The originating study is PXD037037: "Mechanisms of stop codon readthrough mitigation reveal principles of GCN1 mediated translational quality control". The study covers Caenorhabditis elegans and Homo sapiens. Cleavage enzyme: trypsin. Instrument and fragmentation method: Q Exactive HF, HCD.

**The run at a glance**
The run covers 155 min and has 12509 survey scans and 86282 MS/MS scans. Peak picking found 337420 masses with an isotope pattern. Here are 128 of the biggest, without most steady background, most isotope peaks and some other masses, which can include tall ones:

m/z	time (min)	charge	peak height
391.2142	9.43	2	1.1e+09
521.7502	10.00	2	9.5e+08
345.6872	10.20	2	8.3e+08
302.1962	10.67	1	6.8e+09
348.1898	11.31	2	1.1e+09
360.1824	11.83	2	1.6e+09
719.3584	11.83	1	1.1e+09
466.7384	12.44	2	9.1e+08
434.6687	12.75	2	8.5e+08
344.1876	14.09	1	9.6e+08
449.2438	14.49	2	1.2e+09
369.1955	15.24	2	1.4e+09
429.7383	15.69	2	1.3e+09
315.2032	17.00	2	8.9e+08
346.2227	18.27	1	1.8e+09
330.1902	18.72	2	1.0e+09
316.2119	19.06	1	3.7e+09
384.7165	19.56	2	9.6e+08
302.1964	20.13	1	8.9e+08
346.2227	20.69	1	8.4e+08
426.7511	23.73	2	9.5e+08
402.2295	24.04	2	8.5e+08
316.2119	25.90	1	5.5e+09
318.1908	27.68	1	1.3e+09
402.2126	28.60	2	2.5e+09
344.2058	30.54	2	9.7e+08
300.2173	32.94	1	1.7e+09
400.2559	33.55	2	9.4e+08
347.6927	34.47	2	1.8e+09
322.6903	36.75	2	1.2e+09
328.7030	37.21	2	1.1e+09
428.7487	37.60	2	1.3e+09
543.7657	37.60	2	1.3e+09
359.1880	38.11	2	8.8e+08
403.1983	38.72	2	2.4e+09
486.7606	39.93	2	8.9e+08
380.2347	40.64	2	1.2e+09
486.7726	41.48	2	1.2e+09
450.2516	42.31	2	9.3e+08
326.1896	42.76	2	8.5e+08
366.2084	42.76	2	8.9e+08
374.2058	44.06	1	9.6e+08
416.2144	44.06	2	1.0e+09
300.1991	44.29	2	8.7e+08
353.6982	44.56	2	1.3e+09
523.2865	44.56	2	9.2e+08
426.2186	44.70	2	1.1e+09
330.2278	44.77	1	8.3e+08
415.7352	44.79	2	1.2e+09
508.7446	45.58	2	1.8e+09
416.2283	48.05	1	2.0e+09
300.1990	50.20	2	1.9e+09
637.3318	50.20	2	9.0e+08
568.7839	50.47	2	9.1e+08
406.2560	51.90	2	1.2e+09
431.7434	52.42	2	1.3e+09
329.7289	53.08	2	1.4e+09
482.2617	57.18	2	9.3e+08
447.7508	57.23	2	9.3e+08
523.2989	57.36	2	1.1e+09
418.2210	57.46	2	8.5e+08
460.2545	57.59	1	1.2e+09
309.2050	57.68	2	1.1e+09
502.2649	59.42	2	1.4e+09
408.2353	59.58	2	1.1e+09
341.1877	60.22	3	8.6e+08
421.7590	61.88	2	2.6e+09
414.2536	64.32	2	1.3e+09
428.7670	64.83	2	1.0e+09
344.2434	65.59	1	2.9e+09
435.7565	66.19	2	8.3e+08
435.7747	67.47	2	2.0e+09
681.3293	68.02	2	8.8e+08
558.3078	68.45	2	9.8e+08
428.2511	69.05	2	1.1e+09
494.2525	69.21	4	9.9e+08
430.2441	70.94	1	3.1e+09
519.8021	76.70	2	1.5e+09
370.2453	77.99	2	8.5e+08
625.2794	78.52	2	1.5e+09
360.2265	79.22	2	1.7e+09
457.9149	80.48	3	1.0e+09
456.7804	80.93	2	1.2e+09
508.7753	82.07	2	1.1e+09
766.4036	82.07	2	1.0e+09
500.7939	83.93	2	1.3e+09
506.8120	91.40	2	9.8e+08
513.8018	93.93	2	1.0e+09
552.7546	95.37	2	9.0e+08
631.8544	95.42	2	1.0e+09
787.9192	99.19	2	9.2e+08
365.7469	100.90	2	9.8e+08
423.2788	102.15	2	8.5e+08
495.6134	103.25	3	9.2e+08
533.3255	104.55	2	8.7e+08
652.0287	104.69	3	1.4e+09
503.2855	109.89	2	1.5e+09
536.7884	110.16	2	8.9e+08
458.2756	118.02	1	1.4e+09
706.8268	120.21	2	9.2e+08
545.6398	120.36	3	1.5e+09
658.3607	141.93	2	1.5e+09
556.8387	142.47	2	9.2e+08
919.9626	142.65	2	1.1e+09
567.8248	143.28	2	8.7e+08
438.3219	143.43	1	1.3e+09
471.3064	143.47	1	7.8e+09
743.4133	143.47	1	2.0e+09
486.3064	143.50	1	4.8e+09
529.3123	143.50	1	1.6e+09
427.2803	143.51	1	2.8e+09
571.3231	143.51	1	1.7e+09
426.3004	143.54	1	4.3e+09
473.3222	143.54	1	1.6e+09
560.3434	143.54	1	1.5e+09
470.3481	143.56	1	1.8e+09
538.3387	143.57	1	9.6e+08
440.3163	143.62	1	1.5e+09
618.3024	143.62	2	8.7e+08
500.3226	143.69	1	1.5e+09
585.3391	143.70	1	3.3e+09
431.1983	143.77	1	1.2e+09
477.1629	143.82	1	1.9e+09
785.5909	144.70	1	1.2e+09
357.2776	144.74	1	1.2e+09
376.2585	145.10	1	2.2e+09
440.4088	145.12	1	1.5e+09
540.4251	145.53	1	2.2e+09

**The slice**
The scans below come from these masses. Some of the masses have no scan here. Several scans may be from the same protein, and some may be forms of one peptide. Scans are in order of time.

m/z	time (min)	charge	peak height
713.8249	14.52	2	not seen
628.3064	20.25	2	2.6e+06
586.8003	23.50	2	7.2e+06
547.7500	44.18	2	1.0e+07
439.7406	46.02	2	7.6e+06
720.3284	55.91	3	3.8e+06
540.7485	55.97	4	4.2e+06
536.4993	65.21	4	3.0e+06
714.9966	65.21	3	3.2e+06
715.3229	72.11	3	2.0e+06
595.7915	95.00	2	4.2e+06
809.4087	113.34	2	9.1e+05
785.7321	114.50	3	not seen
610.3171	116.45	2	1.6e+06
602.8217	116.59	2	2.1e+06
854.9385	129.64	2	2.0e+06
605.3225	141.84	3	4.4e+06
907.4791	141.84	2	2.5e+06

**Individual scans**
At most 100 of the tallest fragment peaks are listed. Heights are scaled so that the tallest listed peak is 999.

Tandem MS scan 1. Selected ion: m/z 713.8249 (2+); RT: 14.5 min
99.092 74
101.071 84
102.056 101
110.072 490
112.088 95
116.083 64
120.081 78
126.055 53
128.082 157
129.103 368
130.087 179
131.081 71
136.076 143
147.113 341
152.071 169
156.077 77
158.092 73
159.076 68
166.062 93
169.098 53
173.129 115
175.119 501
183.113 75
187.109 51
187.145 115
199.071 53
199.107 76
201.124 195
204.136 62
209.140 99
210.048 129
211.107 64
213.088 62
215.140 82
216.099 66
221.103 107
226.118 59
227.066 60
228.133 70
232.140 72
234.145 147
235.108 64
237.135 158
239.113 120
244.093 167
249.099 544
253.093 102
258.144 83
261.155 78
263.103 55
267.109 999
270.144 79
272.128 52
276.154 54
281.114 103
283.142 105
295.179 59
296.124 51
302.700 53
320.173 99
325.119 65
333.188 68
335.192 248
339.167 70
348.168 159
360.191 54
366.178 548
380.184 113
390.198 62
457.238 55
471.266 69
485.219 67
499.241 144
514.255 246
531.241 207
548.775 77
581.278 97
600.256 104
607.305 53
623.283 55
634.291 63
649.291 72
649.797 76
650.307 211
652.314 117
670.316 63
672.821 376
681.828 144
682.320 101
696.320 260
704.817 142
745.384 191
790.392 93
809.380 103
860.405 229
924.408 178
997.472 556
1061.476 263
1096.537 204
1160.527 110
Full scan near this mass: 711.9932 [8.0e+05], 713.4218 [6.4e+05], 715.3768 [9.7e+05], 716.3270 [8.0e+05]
Proposed peptide: EHVHDTEM(ox)VTGR
How sure: 0.99
Could also be: none close
Explained peaks: 102.056 is a1; 110.072 is imm. H; 112.088 is imm. R-NH3; 158.092 is y1-NH3; 175.119 is y1; 232.140 is y2; 239.113 is a2; 249.099 is b2-H2O; 258.144 is int. VTG; 267.109 is b2; 333.188 is y3; 348.168 is b3-H2O; 366.178 is b3; 485.219 is b4-H2O; 499.241 is y9-CH4SO 2+; 531.241 is y9 2+; 600.256 is b5-H2O; 649.291 is y11 2+; 649.797 is y11 2+ isotope; 681.828 is precursor-CH4SO 2+; 704.817 is precursor-H2O 2+; 745.384 is y7-CH4SO; 809.380 is y7; 860.405 is y8-CH4SO; 924.408 is y8; 997.472 is y9-CH4SO; 1061.476 is y9; 1096.537 is y10-CH4SO; 1160.527 is y10

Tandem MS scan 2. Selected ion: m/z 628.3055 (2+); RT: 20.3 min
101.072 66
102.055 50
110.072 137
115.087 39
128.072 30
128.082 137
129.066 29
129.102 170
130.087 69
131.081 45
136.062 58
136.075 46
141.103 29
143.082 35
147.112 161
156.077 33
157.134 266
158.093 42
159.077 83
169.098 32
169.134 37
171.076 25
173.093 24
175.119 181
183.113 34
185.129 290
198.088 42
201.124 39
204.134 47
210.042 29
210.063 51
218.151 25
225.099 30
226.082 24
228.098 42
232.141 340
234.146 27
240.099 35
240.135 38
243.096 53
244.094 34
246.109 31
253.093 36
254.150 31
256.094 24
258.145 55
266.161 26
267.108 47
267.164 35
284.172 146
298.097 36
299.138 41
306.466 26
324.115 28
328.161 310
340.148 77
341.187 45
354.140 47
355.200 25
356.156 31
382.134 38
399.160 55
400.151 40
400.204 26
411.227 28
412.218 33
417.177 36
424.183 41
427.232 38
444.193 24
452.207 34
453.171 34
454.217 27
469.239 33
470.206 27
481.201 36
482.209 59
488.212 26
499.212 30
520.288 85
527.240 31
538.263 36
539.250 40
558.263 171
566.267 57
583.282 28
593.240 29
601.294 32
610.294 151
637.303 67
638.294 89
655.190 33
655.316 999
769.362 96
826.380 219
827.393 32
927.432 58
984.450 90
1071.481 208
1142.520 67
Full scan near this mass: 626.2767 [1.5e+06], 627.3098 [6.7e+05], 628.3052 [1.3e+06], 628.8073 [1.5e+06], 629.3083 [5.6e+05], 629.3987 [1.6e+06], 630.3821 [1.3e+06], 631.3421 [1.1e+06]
Proposed peptide: IASGTGNPPNDGR
How sure: 0.99
Could also be: none close
Explained peaks: 131.081 is int. AS-CO; 157.134 is a2; 158.093 is y1-NH3; 159.077 is int. AS; 175.119 is y1; 185.129 is b2; 228.098 is int. SGT-H2O; 232.141 is y2; 246.109 is int. SGT; 254.150 is b3-H2O; 328.161 is y6 2+; 412.218 is b5-H2O; 424.183 is int. PPND; 469.239 is b6-H2O; 481.201 is int. PPNDG; 527.240 is y11-H2O 2+; 558.263 is y5; 583.282 is b7-H2O; 601.294 is b7; 637.303 is y6-H2O; 638.294 is y6-NH3; 655.316 is y6; 769.362 is y7; 826.380 is y8; 927.432 is y9; 984.450 is y10; 1071.481 is y11; 1142.520 is y12

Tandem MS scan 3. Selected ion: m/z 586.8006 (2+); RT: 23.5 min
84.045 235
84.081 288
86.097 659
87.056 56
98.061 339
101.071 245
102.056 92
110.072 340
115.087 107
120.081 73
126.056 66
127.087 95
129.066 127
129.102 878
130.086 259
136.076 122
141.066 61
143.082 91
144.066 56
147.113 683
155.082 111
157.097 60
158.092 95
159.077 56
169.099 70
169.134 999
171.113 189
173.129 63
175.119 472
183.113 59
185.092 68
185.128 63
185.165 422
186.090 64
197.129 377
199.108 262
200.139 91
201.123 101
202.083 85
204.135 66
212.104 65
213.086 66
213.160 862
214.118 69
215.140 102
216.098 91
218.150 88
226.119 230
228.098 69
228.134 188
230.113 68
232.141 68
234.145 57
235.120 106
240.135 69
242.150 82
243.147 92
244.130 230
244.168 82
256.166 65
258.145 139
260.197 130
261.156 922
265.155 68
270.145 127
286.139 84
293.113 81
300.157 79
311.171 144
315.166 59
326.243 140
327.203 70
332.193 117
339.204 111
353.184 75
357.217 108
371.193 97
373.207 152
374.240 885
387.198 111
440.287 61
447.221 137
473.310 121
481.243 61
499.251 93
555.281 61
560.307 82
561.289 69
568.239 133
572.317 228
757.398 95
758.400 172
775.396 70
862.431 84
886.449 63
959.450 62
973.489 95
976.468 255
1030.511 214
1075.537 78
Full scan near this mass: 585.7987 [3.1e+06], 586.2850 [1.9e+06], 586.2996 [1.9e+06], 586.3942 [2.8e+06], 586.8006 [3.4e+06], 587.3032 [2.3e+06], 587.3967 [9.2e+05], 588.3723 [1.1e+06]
Proposed peptide: PVNSSQIDNAK
How sure: 0.99
Could also be: none close
Explained peaks: 84.045 is imm. Q-NH3; 84.081 is imm. K-NH3; 86.097 is imm. L/I; 87.056 is imm. N; 101.071 is imm. Q; 129.102 is y1-H2O; 130.086 is y1-NH3; 147.113 is y1; 169.134 is a2; 197.129 is b2; 200.139 is y2-H2O; 201.123 is y2-NH3; 218.150 is y2; 311.171 is b3; 315.166 is y3-NH3; 332.193 is y3; 447.221 is y4; 560.307 is y5; 775.396 is y7; 862.431 is y8; 959.450 is y9-NH3; 976.468 is y9; 1075.537 is y10

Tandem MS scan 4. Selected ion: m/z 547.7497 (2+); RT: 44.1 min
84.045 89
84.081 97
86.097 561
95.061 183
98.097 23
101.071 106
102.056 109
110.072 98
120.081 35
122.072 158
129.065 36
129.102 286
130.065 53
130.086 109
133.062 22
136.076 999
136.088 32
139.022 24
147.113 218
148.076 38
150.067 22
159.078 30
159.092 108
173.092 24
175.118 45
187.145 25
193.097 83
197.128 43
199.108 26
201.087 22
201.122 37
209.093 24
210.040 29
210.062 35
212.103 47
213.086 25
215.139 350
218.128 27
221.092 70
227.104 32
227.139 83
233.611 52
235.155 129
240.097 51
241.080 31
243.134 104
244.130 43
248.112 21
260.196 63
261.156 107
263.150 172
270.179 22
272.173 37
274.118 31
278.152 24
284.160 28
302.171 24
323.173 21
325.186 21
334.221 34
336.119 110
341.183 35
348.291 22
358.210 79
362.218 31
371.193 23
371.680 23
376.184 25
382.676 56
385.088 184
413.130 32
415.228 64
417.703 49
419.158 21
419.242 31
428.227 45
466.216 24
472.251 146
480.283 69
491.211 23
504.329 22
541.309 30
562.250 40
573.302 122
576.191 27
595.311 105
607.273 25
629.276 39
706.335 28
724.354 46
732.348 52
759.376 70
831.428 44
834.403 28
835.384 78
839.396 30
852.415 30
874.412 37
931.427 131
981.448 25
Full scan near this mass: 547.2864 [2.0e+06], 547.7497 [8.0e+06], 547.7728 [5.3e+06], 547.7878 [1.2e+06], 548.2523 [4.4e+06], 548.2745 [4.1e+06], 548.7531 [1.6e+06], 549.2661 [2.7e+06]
Proposed peptide: YGDWTGGPNK
How sure: 0.99
Could also be: none close
Explained peaks: 84.081 is imm. K-NH3; 129.102 is y1-H2O; 130.086 is y1-NH3; 136.076 is imm. Y; 147.113 is y1; 159.092 is imm. W; 193.097 is a2; 212.103 is int. GGP; 221.092 is b2; 244.130 is y2-NH3; 261.156 is y2; 278.152 is y6-H2O 2+; 336.119 is b3; 341.183 is y3-NH3; 358.210 is y3; 371.193 is y7-H2O 2+; 371.680 is y7-NH3 2+; 415.228 is y4; 466.216 is y9 2+; 472.251 is y5; 573.302 is y6; 759.376 is y7; 874.412 is y8; 931.427 is y9

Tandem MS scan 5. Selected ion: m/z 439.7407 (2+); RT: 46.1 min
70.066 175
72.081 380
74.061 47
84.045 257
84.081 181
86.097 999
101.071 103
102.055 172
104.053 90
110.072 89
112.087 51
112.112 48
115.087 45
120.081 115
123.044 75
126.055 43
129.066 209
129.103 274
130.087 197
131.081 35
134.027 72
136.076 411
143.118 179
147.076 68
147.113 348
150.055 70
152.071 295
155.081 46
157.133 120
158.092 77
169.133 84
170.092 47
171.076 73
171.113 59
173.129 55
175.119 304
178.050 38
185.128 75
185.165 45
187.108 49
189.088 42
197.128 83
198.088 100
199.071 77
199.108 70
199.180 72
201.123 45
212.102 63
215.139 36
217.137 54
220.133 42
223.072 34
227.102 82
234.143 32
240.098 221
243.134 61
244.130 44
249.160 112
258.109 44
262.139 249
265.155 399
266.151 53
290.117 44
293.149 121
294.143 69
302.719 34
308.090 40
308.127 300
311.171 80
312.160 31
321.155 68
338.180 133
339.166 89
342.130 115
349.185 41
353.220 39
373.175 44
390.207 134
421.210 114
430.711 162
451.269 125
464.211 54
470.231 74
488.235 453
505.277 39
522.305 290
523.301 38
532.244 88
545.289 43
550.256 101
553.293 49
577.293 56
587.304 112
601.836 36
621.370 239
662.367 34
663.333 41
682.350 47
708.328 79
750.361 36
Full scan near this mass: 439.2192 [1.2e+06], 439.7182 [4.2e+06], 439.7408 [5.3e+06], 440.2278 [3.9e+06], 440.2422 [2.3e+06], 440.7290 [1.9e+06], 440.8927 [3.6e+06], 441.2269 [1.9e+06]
Proposed peptide: EQVALYR
How sure: 0.85
Could also be: none close
Explained peaks: 72.081 is imm. V; 84.045 is imm. E-H2O; 86.097 is imm. L/I; 101.071 is imm. Q; 102.055 is a1; 112.087 is imm. R-NH3; 136.076 is imm. Y; 158.092 is y1-NH3; 175.119 is y1; 240.098 is b2-H2O; 258.109 is b2; 321.155 is y2-NH3; 338.180 is y2; 339.166 is b3-H2O; 451.269 is y3; 505.277 is y4-NH3; 522.305 is y4; 621.370 is y5

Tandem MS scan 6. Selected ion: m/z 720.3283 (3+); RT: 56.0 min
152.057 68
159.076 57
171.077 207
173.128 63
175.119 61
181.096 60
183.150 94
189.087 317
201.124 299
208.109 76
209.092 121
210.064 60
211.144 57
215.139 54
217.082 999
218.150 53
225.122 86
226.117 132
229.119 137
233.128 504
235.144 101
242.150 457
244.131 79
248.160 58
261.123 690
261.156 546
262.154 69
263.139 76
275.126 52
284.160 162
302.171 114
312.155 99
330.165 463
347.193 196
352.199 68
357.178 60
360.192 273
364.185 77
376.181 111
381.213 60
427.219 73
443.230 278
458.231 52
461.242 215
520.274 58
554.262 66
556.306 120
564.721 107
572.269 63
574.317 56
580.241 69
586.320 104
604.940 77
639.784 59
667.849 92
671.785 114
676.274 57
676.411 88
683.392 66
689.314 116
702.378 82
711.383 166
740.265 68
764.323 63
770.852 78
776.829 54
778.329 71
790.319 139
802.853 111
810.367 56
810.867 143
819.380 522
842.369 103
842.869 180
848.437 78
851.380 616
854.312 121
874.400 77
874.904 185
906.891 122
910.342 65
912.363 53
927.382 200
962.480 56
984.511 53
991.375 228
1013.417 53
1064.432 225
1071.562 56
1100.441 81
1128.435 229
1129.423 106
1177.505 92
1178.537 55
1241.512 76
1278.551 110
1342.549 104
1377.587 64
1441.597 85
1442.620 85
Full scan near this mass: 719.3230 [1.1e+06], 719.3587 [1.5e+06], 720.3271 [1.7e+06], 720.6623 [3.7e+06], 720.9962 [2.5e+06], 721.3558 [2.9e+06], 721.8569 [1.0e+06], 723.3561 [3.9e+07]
Proposed peptide: TDIQPYVTIHHNC(cam)GM(ox)DNK
How sure: 0.99
Could also be: none close
Explained peaks: 189.087 is a2; 217.082 is b2; 244.131 is y2-NH3; 261.156 is y2; 302.171 is a3; 312.155 is b3-H2O; 330.165 is b3; 352.199 is int. TIH; 357.178 is int. DIQ; 360.192 is int. PYV; 364.185 is int. YVT; 376.181 is y3; 458.231 is b4; 461.242 is int. PYVT; 564.721 is y9 2+; 580.241 is y5; 639.784 is y11-CH4SO 2+; 671.785 is y11 2+; 676.274 is y6-CH4SO; 711.383 is int. PYVTIH; 740.265 is y6; 770.852 is y13-CH4SO 2+; 790.319 is y7-CH4SO; 802.853 is y13 2+; 810.367 is b14-NH3 2+; 819.380 is y14-CH4SO 2+; 842.369 is y14-H2O 2+; 842.869 is y14-NH3 2+; 851.380 is y14 2+; 854.312 is y7; 906.891 is y15-NH3 2+; 991.375 is y8; 1064.432 is y9-CH4SO; 1128.435 is y9; 1241.512 is y10; 1342.549 is y11

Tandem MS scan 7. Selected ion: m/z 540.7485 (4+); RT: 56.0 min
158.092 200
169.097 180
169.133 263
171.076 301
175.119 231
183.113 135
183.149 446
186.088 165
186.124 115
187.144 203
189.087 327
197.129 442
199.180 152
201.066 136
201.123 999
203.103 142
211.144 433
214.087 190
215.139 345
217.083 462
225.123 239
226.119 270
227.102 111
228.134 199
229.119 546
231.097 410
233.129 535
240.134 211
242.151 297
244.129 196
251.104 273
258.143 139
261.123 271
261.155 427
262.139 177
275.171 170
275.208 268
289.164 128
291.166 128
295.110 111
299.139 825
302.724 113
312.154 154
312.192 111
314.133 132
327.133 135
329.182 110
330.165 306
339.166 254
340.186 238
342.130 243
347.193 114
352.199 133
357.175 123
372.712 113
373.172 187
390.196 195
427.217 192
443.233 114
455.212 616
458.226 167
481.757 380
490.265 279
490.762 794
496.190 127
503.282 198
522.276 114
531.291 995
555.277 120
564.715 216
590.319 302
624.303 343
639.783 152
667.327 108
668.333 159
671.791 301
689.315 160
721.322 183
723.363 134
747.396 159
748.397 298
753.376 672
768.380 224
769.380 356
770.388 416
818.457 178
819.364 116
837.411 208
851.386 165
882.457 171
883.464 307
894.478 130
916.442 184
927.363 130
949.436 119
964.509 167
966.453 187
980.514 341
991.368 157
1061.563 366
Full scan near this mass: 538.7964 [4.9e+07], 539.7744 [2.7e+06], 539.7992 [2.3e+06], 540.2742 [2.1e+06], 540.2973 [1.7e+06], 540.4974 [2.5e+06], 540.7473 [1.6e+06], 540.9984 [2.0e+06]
Proposed peptide: TDIQPYVTIHHNC(cam)GM(ox)DNK picked at isotope +1
How sure: 0.80
Could also be: TDIQPYVTIHH(ox)NC(cam)GMDNK picked at isotope +1 [0.10]
Too few site-determining ions to place the modification firmly.
Explained peaks (top candidate): 189.087 is a2; 217.083 is b2; 244.129 is y2-NH3; 261.155 is y2; 312.154 is b3-H2O; 330.165 is b3; 458.226 is b4; 496.190 is y8 2+; 555.277 is b5; 564.715 is y9 2+; 639.783 is y11-CH4SO 2+; 671.791 is y11 2+; 721.322 is y12 2+; 851.386 is y14 2+; 991.368 is y8

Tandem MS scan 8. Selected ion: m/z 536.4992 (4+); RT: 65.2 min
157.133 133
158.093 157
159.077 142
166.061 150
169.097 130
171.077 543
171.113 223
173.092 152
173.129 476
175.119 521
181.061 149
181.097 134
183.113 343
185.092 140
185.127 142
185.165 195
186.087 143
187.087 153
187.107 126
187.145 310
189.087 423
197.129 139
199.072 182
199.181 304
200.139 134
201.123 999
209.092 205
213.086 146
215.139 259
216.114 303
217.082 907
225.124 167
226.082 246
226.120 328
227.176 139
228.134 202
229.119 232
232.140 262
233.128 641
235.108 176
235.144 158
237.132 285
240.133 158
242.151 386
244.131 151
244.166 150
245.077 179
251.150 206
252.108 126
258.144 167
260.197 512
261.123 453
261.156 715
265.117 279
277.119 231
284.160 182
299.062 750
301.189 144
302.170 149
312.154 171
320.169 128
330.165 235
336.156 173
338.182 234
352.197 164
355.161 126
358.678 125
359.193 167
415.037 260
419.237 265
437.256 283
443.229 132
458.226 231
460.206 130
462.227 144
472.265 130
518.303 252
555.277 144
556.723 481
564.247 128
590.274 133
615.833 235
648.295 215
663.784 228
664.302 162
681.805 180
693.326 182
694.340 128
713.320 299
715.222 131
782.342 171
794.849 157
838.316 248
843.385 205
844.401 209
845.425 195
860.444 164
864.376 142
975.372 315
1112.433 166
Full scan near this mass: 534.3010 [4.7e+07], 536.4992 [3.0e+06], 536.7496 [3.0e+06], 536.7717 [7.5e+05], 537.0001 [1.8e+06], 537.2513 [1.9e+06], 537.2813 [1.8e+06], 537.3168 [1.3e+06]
Compared with scan 6, this peptide measures about 16.00 Da lighter. Recurring here: that scan's b2, b3, b4 and y2. Shifted by that mass, divided by the ion's charge: that scan's y5 to 564.247, y7 to 838.316, y8 to 975.372, y9 to 1112.433, y9 2+ to 556.723.
Proposed peptide: TDIQPYVTIHHNC(cam)GMDNK
How sure: 0.99
Could also be: none close
Explained peaks: 189.087 is a2; 199.072 is b2-H2O; 217.082 is b2; 244.131 is y2-NH3; 261.156 is y2; 302.170 is a3; 312.154 is b3-H2O; 330.165 is b3; 352.197 is int. TIH; 458.226 is b4; 555.277 is b5; 556.723 is y9 2+; 564.247 is y5; 663.784 is y11 2+; 713.320 is y12 2+; 794.849 is y13 2+; 838.316 is y7; 843.385 is y14 2+; 975.372 is y8; 1112.433 is y9

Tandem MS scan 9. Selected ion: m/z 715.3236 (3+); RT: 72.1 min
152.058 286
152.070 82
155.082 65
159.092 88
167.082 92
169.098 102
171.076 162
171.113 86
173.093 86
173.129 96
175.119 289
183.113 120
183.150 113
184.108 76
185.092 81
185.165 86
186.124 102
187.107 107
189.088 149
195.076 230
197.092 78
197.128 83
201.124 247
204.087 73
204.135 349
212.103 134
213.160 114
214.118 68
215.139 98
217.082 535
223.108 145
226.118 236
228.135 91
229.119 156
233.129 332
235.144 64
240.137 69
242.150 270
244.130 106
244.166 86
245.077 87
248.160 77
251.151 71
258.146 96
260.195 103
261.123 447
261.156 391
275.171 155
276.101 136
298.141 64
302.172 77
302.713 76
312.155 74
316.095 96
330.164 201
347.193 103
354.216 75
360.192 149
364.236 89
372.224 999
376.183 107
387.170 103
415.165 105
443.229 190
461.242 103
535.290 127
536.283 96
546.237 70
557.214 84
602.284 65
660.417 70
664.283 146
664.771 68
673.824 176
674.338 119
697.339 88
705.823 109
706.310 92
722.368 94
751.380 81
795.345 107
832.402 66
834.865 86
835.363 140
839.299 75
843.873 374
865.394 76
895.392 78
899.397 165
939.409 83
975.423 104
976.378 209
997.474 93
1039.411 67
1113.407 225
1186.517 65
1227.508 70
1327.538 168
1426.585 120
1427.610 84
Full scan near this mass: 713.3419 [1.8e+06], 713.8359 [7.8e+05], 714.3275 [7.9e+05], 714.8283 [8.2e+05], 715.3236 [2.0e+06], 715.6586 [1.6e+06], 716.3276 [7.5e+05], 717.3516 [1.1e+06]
Against scan 8, the neutral mass is about 0.98 Da heavier. Recurring here: that scan's b2, b3 and y2. Moved by the same mass, divided by the ion's charge: scan 8's y7 to 839.299, y9 to 1113.407, y9 2+ to 557.214, y11 2+ to 664.283, y13 2+ to 795.345.
Proposed peptide: TDIQPYVTIHHN(deam)C(cam)GMDNK
How sure: 0.95
Could also be: none close
Explained peaks: 189.088 is a2; 217.082 is b2; 244.130 is y2-NH3; 261.156 is y2; 302.172 is a3; 312.155 is b3-H2O; 330.164 is b3; 360.192 is int. PYV; 376.183 is y3; 461.242 is int. PYVT; 546.237 is y5-H2O; 557.214 is y9 2+; 664.283 is y11 2+; 795.345 is y13 2+; 834.865 is y14-H2O 2+; 835.363 is y14-NH3 2+; 839.299 is y7; 843.873 is y14 2+; 899.397 is y15-NH3 2+; 976.378 is y8; 1113.407 is y9; 1327.538 is y11

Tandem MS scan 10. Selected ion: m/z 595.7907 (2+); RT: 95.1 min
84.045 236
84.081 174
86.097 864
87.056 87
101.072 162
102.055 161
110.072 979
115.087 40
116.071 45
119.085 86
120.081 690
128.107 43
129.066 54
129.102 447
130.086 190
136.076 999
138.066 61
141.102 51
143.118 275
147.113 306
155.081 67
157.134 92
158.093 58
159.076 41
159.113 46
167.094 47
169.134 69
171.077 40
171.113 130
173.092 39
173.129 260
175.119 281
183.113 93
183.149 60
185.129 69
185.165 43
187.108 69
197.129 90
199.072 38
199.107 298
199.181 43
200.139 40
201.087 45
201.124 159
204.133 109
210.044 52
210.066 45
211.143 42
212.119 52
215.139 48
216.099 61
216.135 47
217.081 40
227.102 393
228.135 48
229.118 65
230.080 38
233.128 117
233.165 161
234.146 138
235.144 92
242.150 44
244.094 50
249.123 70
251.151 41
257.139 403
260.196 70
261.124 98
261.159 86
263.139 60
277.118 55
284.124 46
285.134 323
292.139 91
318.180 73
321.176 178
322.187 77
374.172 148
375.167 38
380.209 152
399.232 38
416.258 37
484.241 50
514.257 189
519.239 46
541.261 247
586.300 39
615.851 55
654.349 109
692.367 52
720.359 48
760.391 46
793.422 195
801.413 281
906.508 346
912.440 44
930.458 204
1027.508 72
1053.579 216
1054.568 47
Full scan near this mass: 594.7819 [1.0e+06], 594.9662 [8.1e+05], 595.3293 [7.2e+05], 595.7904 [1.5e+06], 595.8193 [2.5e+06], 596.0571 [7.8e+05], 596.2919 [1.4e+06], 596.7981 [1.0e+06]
Proposed peptide: YPEFLGYSSK
How sure: 0.99
Could also be: none close
Explained peaks: 84.045 is imm. E-H2O; 84.081 is imm. K-NH3; 86.097 is imm. L/I; 102.055 is imm. E; 120.081 is imm. F; 129.102 is y1-H2O; 130.086 is y1-NH3; 136.076 is imm. Y; 147.113 is y1; 216.135 is y2-H2O; 233.128 is a2; 234.146 is y2; 261.124 is b2; 318.180 is int. FLG; 321.176 is y3; 374.172 is int. PEF; 484.241 is y4; 514.257 is y9 2+; 541.261 is y5; 654.349 is y6; 801.413 is y7; 912.440 is y8-H2O; 930.458 is y8; 1027.508 is y9

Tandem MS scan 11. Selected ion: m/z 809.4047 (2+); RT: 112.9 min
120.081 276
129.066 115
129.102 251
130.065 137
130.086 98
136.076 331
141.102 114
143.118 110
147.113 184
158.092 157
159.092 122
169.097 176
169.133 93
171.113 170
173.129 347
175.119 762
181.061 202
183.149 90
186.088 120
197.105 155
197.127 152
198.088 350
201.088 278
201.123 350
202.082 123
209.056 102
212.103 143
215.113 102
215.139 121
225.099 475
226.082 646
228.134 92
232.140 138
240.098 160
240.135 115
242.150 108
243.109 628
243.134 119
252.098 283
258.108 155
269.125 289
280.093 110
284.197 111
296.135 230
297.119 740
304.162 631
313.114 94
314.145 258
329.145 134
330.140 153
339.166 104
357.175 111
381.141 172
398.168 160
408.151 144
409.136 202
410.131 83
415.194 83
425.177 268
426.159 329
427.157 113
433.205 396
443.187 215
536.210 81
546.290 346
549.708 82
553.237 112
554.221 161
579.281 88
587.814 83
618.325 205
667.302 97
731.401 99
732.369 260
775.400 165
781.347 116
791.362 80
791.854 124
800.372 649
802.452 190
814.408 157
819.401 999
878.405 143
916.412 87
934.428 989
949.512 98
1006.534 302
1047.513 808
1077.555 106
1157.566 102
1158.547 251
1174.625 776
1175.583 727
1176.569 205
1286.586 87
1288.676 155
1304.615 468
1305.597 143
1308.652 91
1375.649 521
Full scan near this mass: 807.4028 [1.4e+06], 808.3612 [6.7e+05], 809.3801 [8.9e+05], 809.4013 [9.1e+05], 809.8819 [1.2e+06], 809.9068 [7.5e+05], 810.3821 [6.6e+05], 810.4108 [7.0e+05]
Proposed peptide: SNQNPAGFALGSIEGR
How sure: 0.99
Could also be: none close
Explained peaks: 120.081 is imm. F; 158.092 is y1-NH3; 175.119 is y1; 202.082 is b2; 215.113 is y2-NH3; 232.140 is y2; 313.114 is b3-NH3; 330.140 is b3; 427.157 is b4-NH3; 587.814 is y12 2+; 618.325 is y6; 731.401 is y7; 802.452 is y8; 949.512 is y9; 1006.534 is y10; 1077.555 is y11; 1174.625 is y12; 1288.676 is y13
Looks chimeric with: QNAEQLDSWLEER [z=2] - 243.109 is b2; 304.162 is y2; 314.145 is b3; 433.205 is y3; 443.187 is b4; 546.290 is y4; 732.369 is y5; 819.401 is y6; 934.428 is y7; 1047.513 is y8; 1304.615 is y10; 1375.649 is y11

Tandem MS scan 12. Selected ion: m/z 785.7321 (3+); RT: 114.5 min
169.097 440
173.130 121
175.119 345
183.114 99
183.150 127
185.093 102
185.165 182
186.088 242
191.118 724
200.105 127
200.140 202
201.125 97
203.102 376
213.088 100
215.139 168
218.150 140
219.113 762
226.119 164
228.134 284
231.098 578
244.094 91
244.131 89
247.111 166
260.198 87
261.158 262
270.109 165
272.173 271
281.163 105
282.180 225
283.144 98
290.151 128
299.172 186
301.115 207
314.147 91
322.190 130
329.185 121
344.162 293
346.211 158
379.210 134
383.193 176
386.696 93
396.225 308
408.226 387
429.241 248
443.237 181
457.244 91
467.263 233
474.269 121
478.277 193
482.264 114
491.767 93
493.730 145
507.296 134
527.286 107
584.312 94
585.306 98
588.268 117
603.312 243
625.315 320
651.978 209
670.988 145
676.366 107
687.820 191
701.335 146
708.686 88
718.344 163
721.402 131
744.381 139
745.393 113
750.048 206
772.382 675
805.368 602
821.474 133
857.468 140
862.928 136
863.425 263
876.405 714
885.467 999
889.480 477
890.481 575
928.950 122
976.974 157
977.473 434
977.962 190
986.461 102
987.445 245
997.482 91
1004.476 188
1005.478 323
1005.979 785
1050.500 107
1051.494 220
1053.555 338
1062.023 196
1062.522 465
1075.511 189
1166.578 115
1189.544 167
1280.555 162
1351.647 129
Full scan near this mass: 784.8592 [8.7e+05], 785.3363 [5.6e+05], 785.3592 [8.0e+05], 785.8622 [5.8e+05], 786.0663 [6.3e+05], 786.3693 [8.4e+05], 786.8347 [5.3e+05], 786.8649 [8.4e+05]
Proposed peptide: ALHGVM(ox)FIPALNAQASDEQQAK
How sure: 0.99
Could also be: none close
Explained peaks: 200.140 is y2-H2O; 201.125 is y2-NH3; 218.150 is y2; 282.180 is int. IPA; 299.172 is int. ALN; 314.147 is int. NAQ; 322.190 is b3; 329.185 is y3-NH3; 346.211 is y3; 379.210 is b4; 386.696 is b7 2+; 396.225 is int. PALN; 443.237 is b8 2+; 457.244 is y4-NH3; 467.263 is int. PALNA; 474.269 is y4; 478.277 is b5; 491.767 is b9 2+; 493.730 is y9-H2O 2+; 527.286 is b10 2+; 585.306 is y5-H2O; 603.312 is y5; 625.315 is b6; 676.366 is b13 2+; 718.344 is y6; 772.382 is b7; 805.368 is y7; 821.474 is b8-CH4SO; 857.468 is a8; 876.405 is y8; 885.467 is b8; 986.461 is y9-H2O; 987.445 is y9-NH3; 1004.476 is y9; 1005.478 is b19 2+; 1053.555 is b10; 1075.511 is y10; 1189.544 is y11

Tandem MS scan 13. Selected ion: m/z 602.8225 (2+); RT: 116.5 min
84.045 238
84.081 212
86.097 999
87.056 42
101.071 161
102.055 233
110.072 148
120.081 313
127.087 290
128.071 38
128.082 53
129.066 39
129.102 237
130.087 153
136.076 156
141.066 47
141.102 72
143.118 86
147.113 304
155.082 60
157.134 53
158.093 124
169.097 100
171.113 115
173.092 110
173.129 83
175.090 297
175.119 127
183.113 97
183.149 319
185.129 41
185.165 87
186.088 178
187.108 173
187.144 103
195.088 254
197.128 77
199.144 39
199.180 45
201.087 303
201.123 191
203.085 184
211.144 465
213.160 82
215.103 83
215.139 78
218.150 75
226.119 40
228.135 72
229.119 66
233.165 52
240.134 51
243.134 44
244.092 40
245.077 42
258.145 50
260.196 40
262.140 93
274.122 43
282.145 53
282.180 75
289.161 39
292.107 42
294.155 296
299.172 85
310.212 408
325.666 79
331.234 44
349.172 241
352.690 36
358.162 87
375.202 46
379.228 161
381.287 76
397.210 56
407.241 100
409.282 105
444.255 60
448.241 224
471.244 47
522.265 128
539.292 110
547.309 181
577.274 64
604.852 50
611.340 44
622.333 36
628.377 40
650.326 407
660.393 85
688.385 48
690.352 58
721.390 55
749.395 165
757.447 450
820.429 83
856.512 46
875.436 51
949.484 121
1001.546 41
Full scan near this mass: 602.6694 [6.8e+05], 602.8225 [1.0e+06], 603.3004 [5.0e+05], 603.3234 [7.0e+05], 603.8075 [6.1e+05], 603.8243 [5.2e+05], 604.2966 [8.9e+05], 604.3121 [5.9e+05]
Proposed peptide: AMAEIDELIAK picked at isotope +1
How sure: 0.70
Could also be: none close
Explained peaks: 84.045 is imm. E-H2O; 84.081 is imm. K-NH3; 86.097 is imm. L/I; 102.055 is imm. E; 129.102 is y1-H2O; 130.087 is y1-NH3; 147.113 is y1; 175.090 is a2; 201.123 is y2-NH3; 203.085 is b2; 218.150 is y2; 274.122 is b3; 331.234 is y3; 688.385 is y6; 1001.546 is y9

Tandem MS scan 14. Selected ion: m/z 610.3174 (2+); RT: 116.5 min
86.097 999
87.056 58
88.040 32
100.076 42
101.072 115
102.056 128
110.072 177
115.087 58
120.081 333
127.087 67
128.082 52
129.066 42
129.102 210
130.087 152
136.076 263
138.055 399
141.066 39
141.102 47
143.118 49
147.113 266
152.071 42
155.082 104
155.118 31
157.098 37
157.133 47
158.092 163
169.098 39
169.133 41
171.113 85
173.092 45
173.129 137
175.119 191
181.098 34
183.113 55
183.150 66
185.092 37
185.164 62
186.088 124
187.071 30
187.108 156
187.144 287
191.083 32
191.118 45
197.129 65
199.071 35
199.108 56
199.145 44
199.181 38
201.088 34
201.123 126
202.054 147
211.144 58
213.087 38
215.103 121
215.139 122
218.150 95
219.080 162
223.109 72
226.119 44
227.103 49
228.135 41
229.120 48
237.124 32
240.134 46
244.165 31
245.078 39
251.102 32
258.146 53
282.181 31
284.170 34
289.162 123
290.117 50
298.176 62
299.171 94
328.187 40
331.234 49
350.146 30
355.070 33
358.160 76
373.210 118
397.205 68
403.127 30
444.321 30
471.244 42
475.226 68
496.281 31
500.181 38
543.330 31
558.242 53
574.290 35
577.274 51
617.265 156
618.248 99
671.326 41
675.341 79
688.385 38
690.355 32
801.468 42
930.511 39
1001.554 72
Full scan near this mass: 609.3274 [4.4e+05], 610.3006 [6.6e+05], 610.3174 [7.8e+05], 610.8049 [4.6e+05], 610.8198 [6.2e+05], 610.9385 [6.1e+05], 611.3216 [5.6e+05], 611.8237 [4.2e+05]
Proposed peptide: AM(ox)AEIDELIAK
How sure: 0.99
Could also be: none close
Explained peaks: 86.097 is imm. L/I; 88.040 is imm. D; 102.056 is imm. E; 129.102 is y1-H2O; 130.087 is y1-NH3; 147.113 is y1; 155.082 is b2-CH4SO; 191.083 is a2; 201.123 is y2-NH3; 218.150 is y2; 219.080 is b2; 226.119 is b3-CH4SO; 290.117 is b3; 331.234 is y3; 358.160 is int. EID; 444.321 is y4; 471.244 is int. IDEL; 688.385 is y6; 801.468 is y7; 930.511 is y8; 1001.554 is y9

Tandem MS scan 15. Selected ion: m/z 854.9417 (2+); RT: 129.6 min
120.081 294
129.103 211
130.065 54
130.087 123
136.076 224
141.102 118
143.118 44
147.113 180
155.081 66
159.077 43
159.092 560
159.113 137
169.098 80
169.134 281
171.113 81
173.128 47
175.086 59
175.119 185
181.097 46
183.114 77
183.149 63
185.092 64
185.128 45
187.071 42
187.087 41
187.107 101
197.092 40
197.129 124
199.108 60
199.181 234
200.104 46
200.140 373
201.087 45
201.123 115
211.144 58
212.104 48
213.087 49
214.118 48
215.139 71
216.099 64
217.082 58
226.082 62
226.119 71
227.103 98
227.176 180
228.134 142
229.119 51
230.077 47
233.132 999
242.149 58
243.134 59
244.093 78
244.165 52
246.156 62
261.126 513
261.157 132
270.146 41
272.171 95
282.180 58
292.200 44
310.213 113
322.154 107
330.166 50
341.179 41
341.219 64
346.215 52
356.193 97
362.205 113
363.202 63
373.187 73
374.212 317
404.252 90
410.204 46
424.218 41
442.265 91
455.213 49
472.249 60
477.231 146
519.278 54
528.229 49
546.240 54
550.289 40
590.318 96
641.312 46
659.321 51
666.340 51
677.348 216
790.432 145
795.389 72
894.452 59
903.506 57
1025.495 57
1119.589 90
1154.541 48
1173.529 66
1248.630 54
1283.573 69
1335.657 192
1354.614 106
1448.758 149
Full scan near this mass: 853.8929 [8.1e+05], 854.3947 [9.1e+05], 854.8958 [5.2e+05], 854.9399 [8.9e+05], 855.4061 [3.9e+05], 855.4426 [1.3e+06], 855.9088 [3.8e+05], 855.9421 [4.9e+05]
Proposed peptide: M(ox)IISESEILSLDTNK
How sure: 0.99
Could also be: none close
Explained peaks: 129.103 is y1-H2O; 130.087 is y1-NH3; 147.113 is y1; 197.129 is b2-CH4SO; 233.132 is a2; 261.126 is b2; 261.157 is y2; 310.213 is b3-CH4SO; 330.166 is int. ISE; 346.215 is a3; 362.205 is y3; 374.212 is b3; 477.231 is y4; 590.318 is y5; 659.321 is y12-H2O 2+; 677.348 is y6; 790.432 is y7; 903.506 is y8; 1119.589 is y10; 1248.630 is y11; 1335.657 is y12; 1448.758 is y13
Looks chimeric with: NIQAEEMVEFDSGIK [z=2] - 228.134 is b2; 356.193 is b3; 404.252 is y4; 519.278 is y5; 795.389 is y7; 894.452 is y8; 1025.495 is y9; 1154.541 is y10; 1354.614 is y12

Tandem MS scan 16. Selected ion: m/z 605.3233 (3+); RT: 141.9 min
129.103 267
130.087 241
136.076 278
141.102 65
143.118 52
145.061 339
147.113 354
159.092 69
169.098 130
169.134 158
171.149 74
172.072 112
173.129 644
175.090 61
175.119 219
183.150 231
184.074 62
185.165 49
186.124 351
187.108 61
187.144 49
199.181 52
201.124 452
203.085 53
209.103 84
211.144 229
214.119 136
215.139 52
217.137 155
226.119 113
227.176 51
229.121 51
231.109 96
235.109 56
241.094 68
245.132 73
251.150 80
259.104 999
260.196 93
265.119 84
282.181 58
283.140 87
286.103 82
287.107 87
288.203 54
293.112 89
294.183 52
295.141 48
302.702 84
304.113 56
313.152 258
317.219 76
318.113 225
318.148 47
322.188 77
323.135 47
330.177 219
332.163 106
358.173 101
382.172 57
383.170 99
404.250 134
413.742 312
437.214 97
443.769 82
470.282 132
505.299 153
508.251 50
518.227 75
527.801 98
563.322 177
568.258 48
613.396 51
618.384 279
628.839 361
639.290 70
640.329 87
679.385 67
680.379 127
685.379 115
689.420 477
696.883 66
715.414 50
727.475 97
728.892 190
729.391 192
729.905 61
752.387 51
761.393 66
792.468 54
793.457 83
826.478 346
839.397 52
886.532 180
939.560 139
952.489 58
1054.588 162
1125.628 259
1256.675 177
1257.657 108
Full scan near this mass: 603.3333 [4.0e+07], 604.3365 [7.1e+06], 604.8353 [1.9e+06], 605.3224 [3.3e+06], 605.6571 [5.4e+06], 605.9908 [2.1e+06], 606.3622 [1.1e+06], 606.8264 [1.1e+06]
Proposed peptide: SGNVSLMADLHALTSGLK
How sure: 0.99
Could also be: none close
Explained peaks: 129.103 is y1-H2O; 130.087 is y1-NH3; 145.061 is b2; 147.113 is y1; 169.098 is int. VS-H2O; 172.072 is int. GN; 173.129 is int. SL-CO; 175.090 is int. MA-CO; 186.124 is int. NV-CO; 187.108 is int. VS; 187.144 is int. LT-CO; 201.124 is int. SL; 203.085 is int. MA; 209.103 is int. HA; 214.119 is int. NV; 215.139 is int. LT; 217.137 is int. LM-CO; 231.109 is a3; 241.094 is b3-H2O; 245.132 is int. LM; 251.150 is int. LH; 259.104 is b3; 260.196 is y2; 317.219 is y3; 318.113 is int. MAD; 322.188 is int. LHA; 330.177 is a4; 332.163 is int. SLM; 358.173 is b4; 404.250 is y4; 413.742 is y8 2+; 437.214 is int. ADLH; 470.282 is y9 2+; 505.299 is y5; 527.801 is y10 2+; 563.322 is y11 2+; 618.384 is y6; 628.839 is y12 2+; 685.379 is y13 2+; 689.420 is y7; 728.892 is y14 2+; 729.391 is y14 2+ isotope; 826.478 is y8; 939.560 is y9; 1054.588 is y10; 1125.628 is y11; 1256.675 is y12

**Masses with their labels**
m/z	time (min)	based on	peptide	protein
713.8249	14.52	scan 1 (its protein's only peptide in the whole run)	EHVHDTEM(ox)VTGR	leo-1 (rests on one peptide)
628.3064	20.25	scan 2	IASGTGNPPNDGR	prx-12
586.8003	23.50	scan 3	PVNSSQIDNAK	C06B3.6
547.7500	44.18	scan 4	YGDWTGGPNK	C36B7.6
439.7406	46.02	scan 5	EQVALYR	Putative rRNA methyltransferase (Q9N5N9)
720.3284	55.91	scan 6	TDIQPYVTIHHNC(cam)GM(ox)DNK	ttr-48
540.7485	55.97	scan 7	TDIQPYVTIHHNC(cam)GM(ox)DNK picked at isotope +1 (site uncertain)	ttr-48
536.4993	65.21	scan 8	TDIQPYVTIHHNC(cam)GMDNK	ttr-48
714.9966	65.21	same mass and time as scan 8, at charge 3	TDIQPYVTIHHNC(cam)GMDNK	ttr-48
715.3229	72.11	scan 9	TDIQPYVTIHHN(deam)C(cam)GMDNK	ttr-48
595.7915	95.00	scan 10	YPEFLGYSSK	C06B3.6
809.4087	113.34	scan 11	SNQNPAGFALGSIEGR	rae-1
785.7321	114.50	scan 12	ALHGVM(ox)FIPALNAQASDEQQAK	acox-1.1
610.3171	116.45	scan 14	AM(ox)AEIDELIAK	Putative rRNA methyltransferase (Q9N5N9)
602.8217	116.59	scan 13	AMAEIDELIAK picked at isotope +1 (uncertain)	Putative rRNA methyltransferase (Q9N5N9), if the peptide is right
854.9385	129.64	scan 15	M(ox)IISESEILSLDTNK	prx-12
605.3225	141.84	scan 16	SGNVSLMADLHALTSGLK	acox-1.1
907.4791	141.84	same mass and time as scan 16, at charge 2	SGNVSLMADLHALTSGLK	acox-1.1

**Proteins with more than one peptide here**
- Scans 2 and 15: 2 peptides of Peroxisome assembly protein 12 (prx-12, Q19189). These scans cover residues 97-109 and 292-306 of its 359 residues.
- Scans 3 and 10: 2 peptides of DUF3444 domain-containing protein (C06B3.6, Q17705). These scans cover residues 107-117 and 150-159 of its 220 residues.
- Scans 5 and 14: 2 peptides of Putative rRNA methyltransferase (CELE_H06I04.3, Q9N5N9). These scans cover residues 353-363 and 686-692 of its 833 residues. Scan 13 may belong here too.
- Scans 12 and 16: 2 peptides of Acyl-coenzyme A oxidase acox-1.1 (acox-1.1, O62140). These scans cover residues 114-135 and 374-391 of its 674 residues.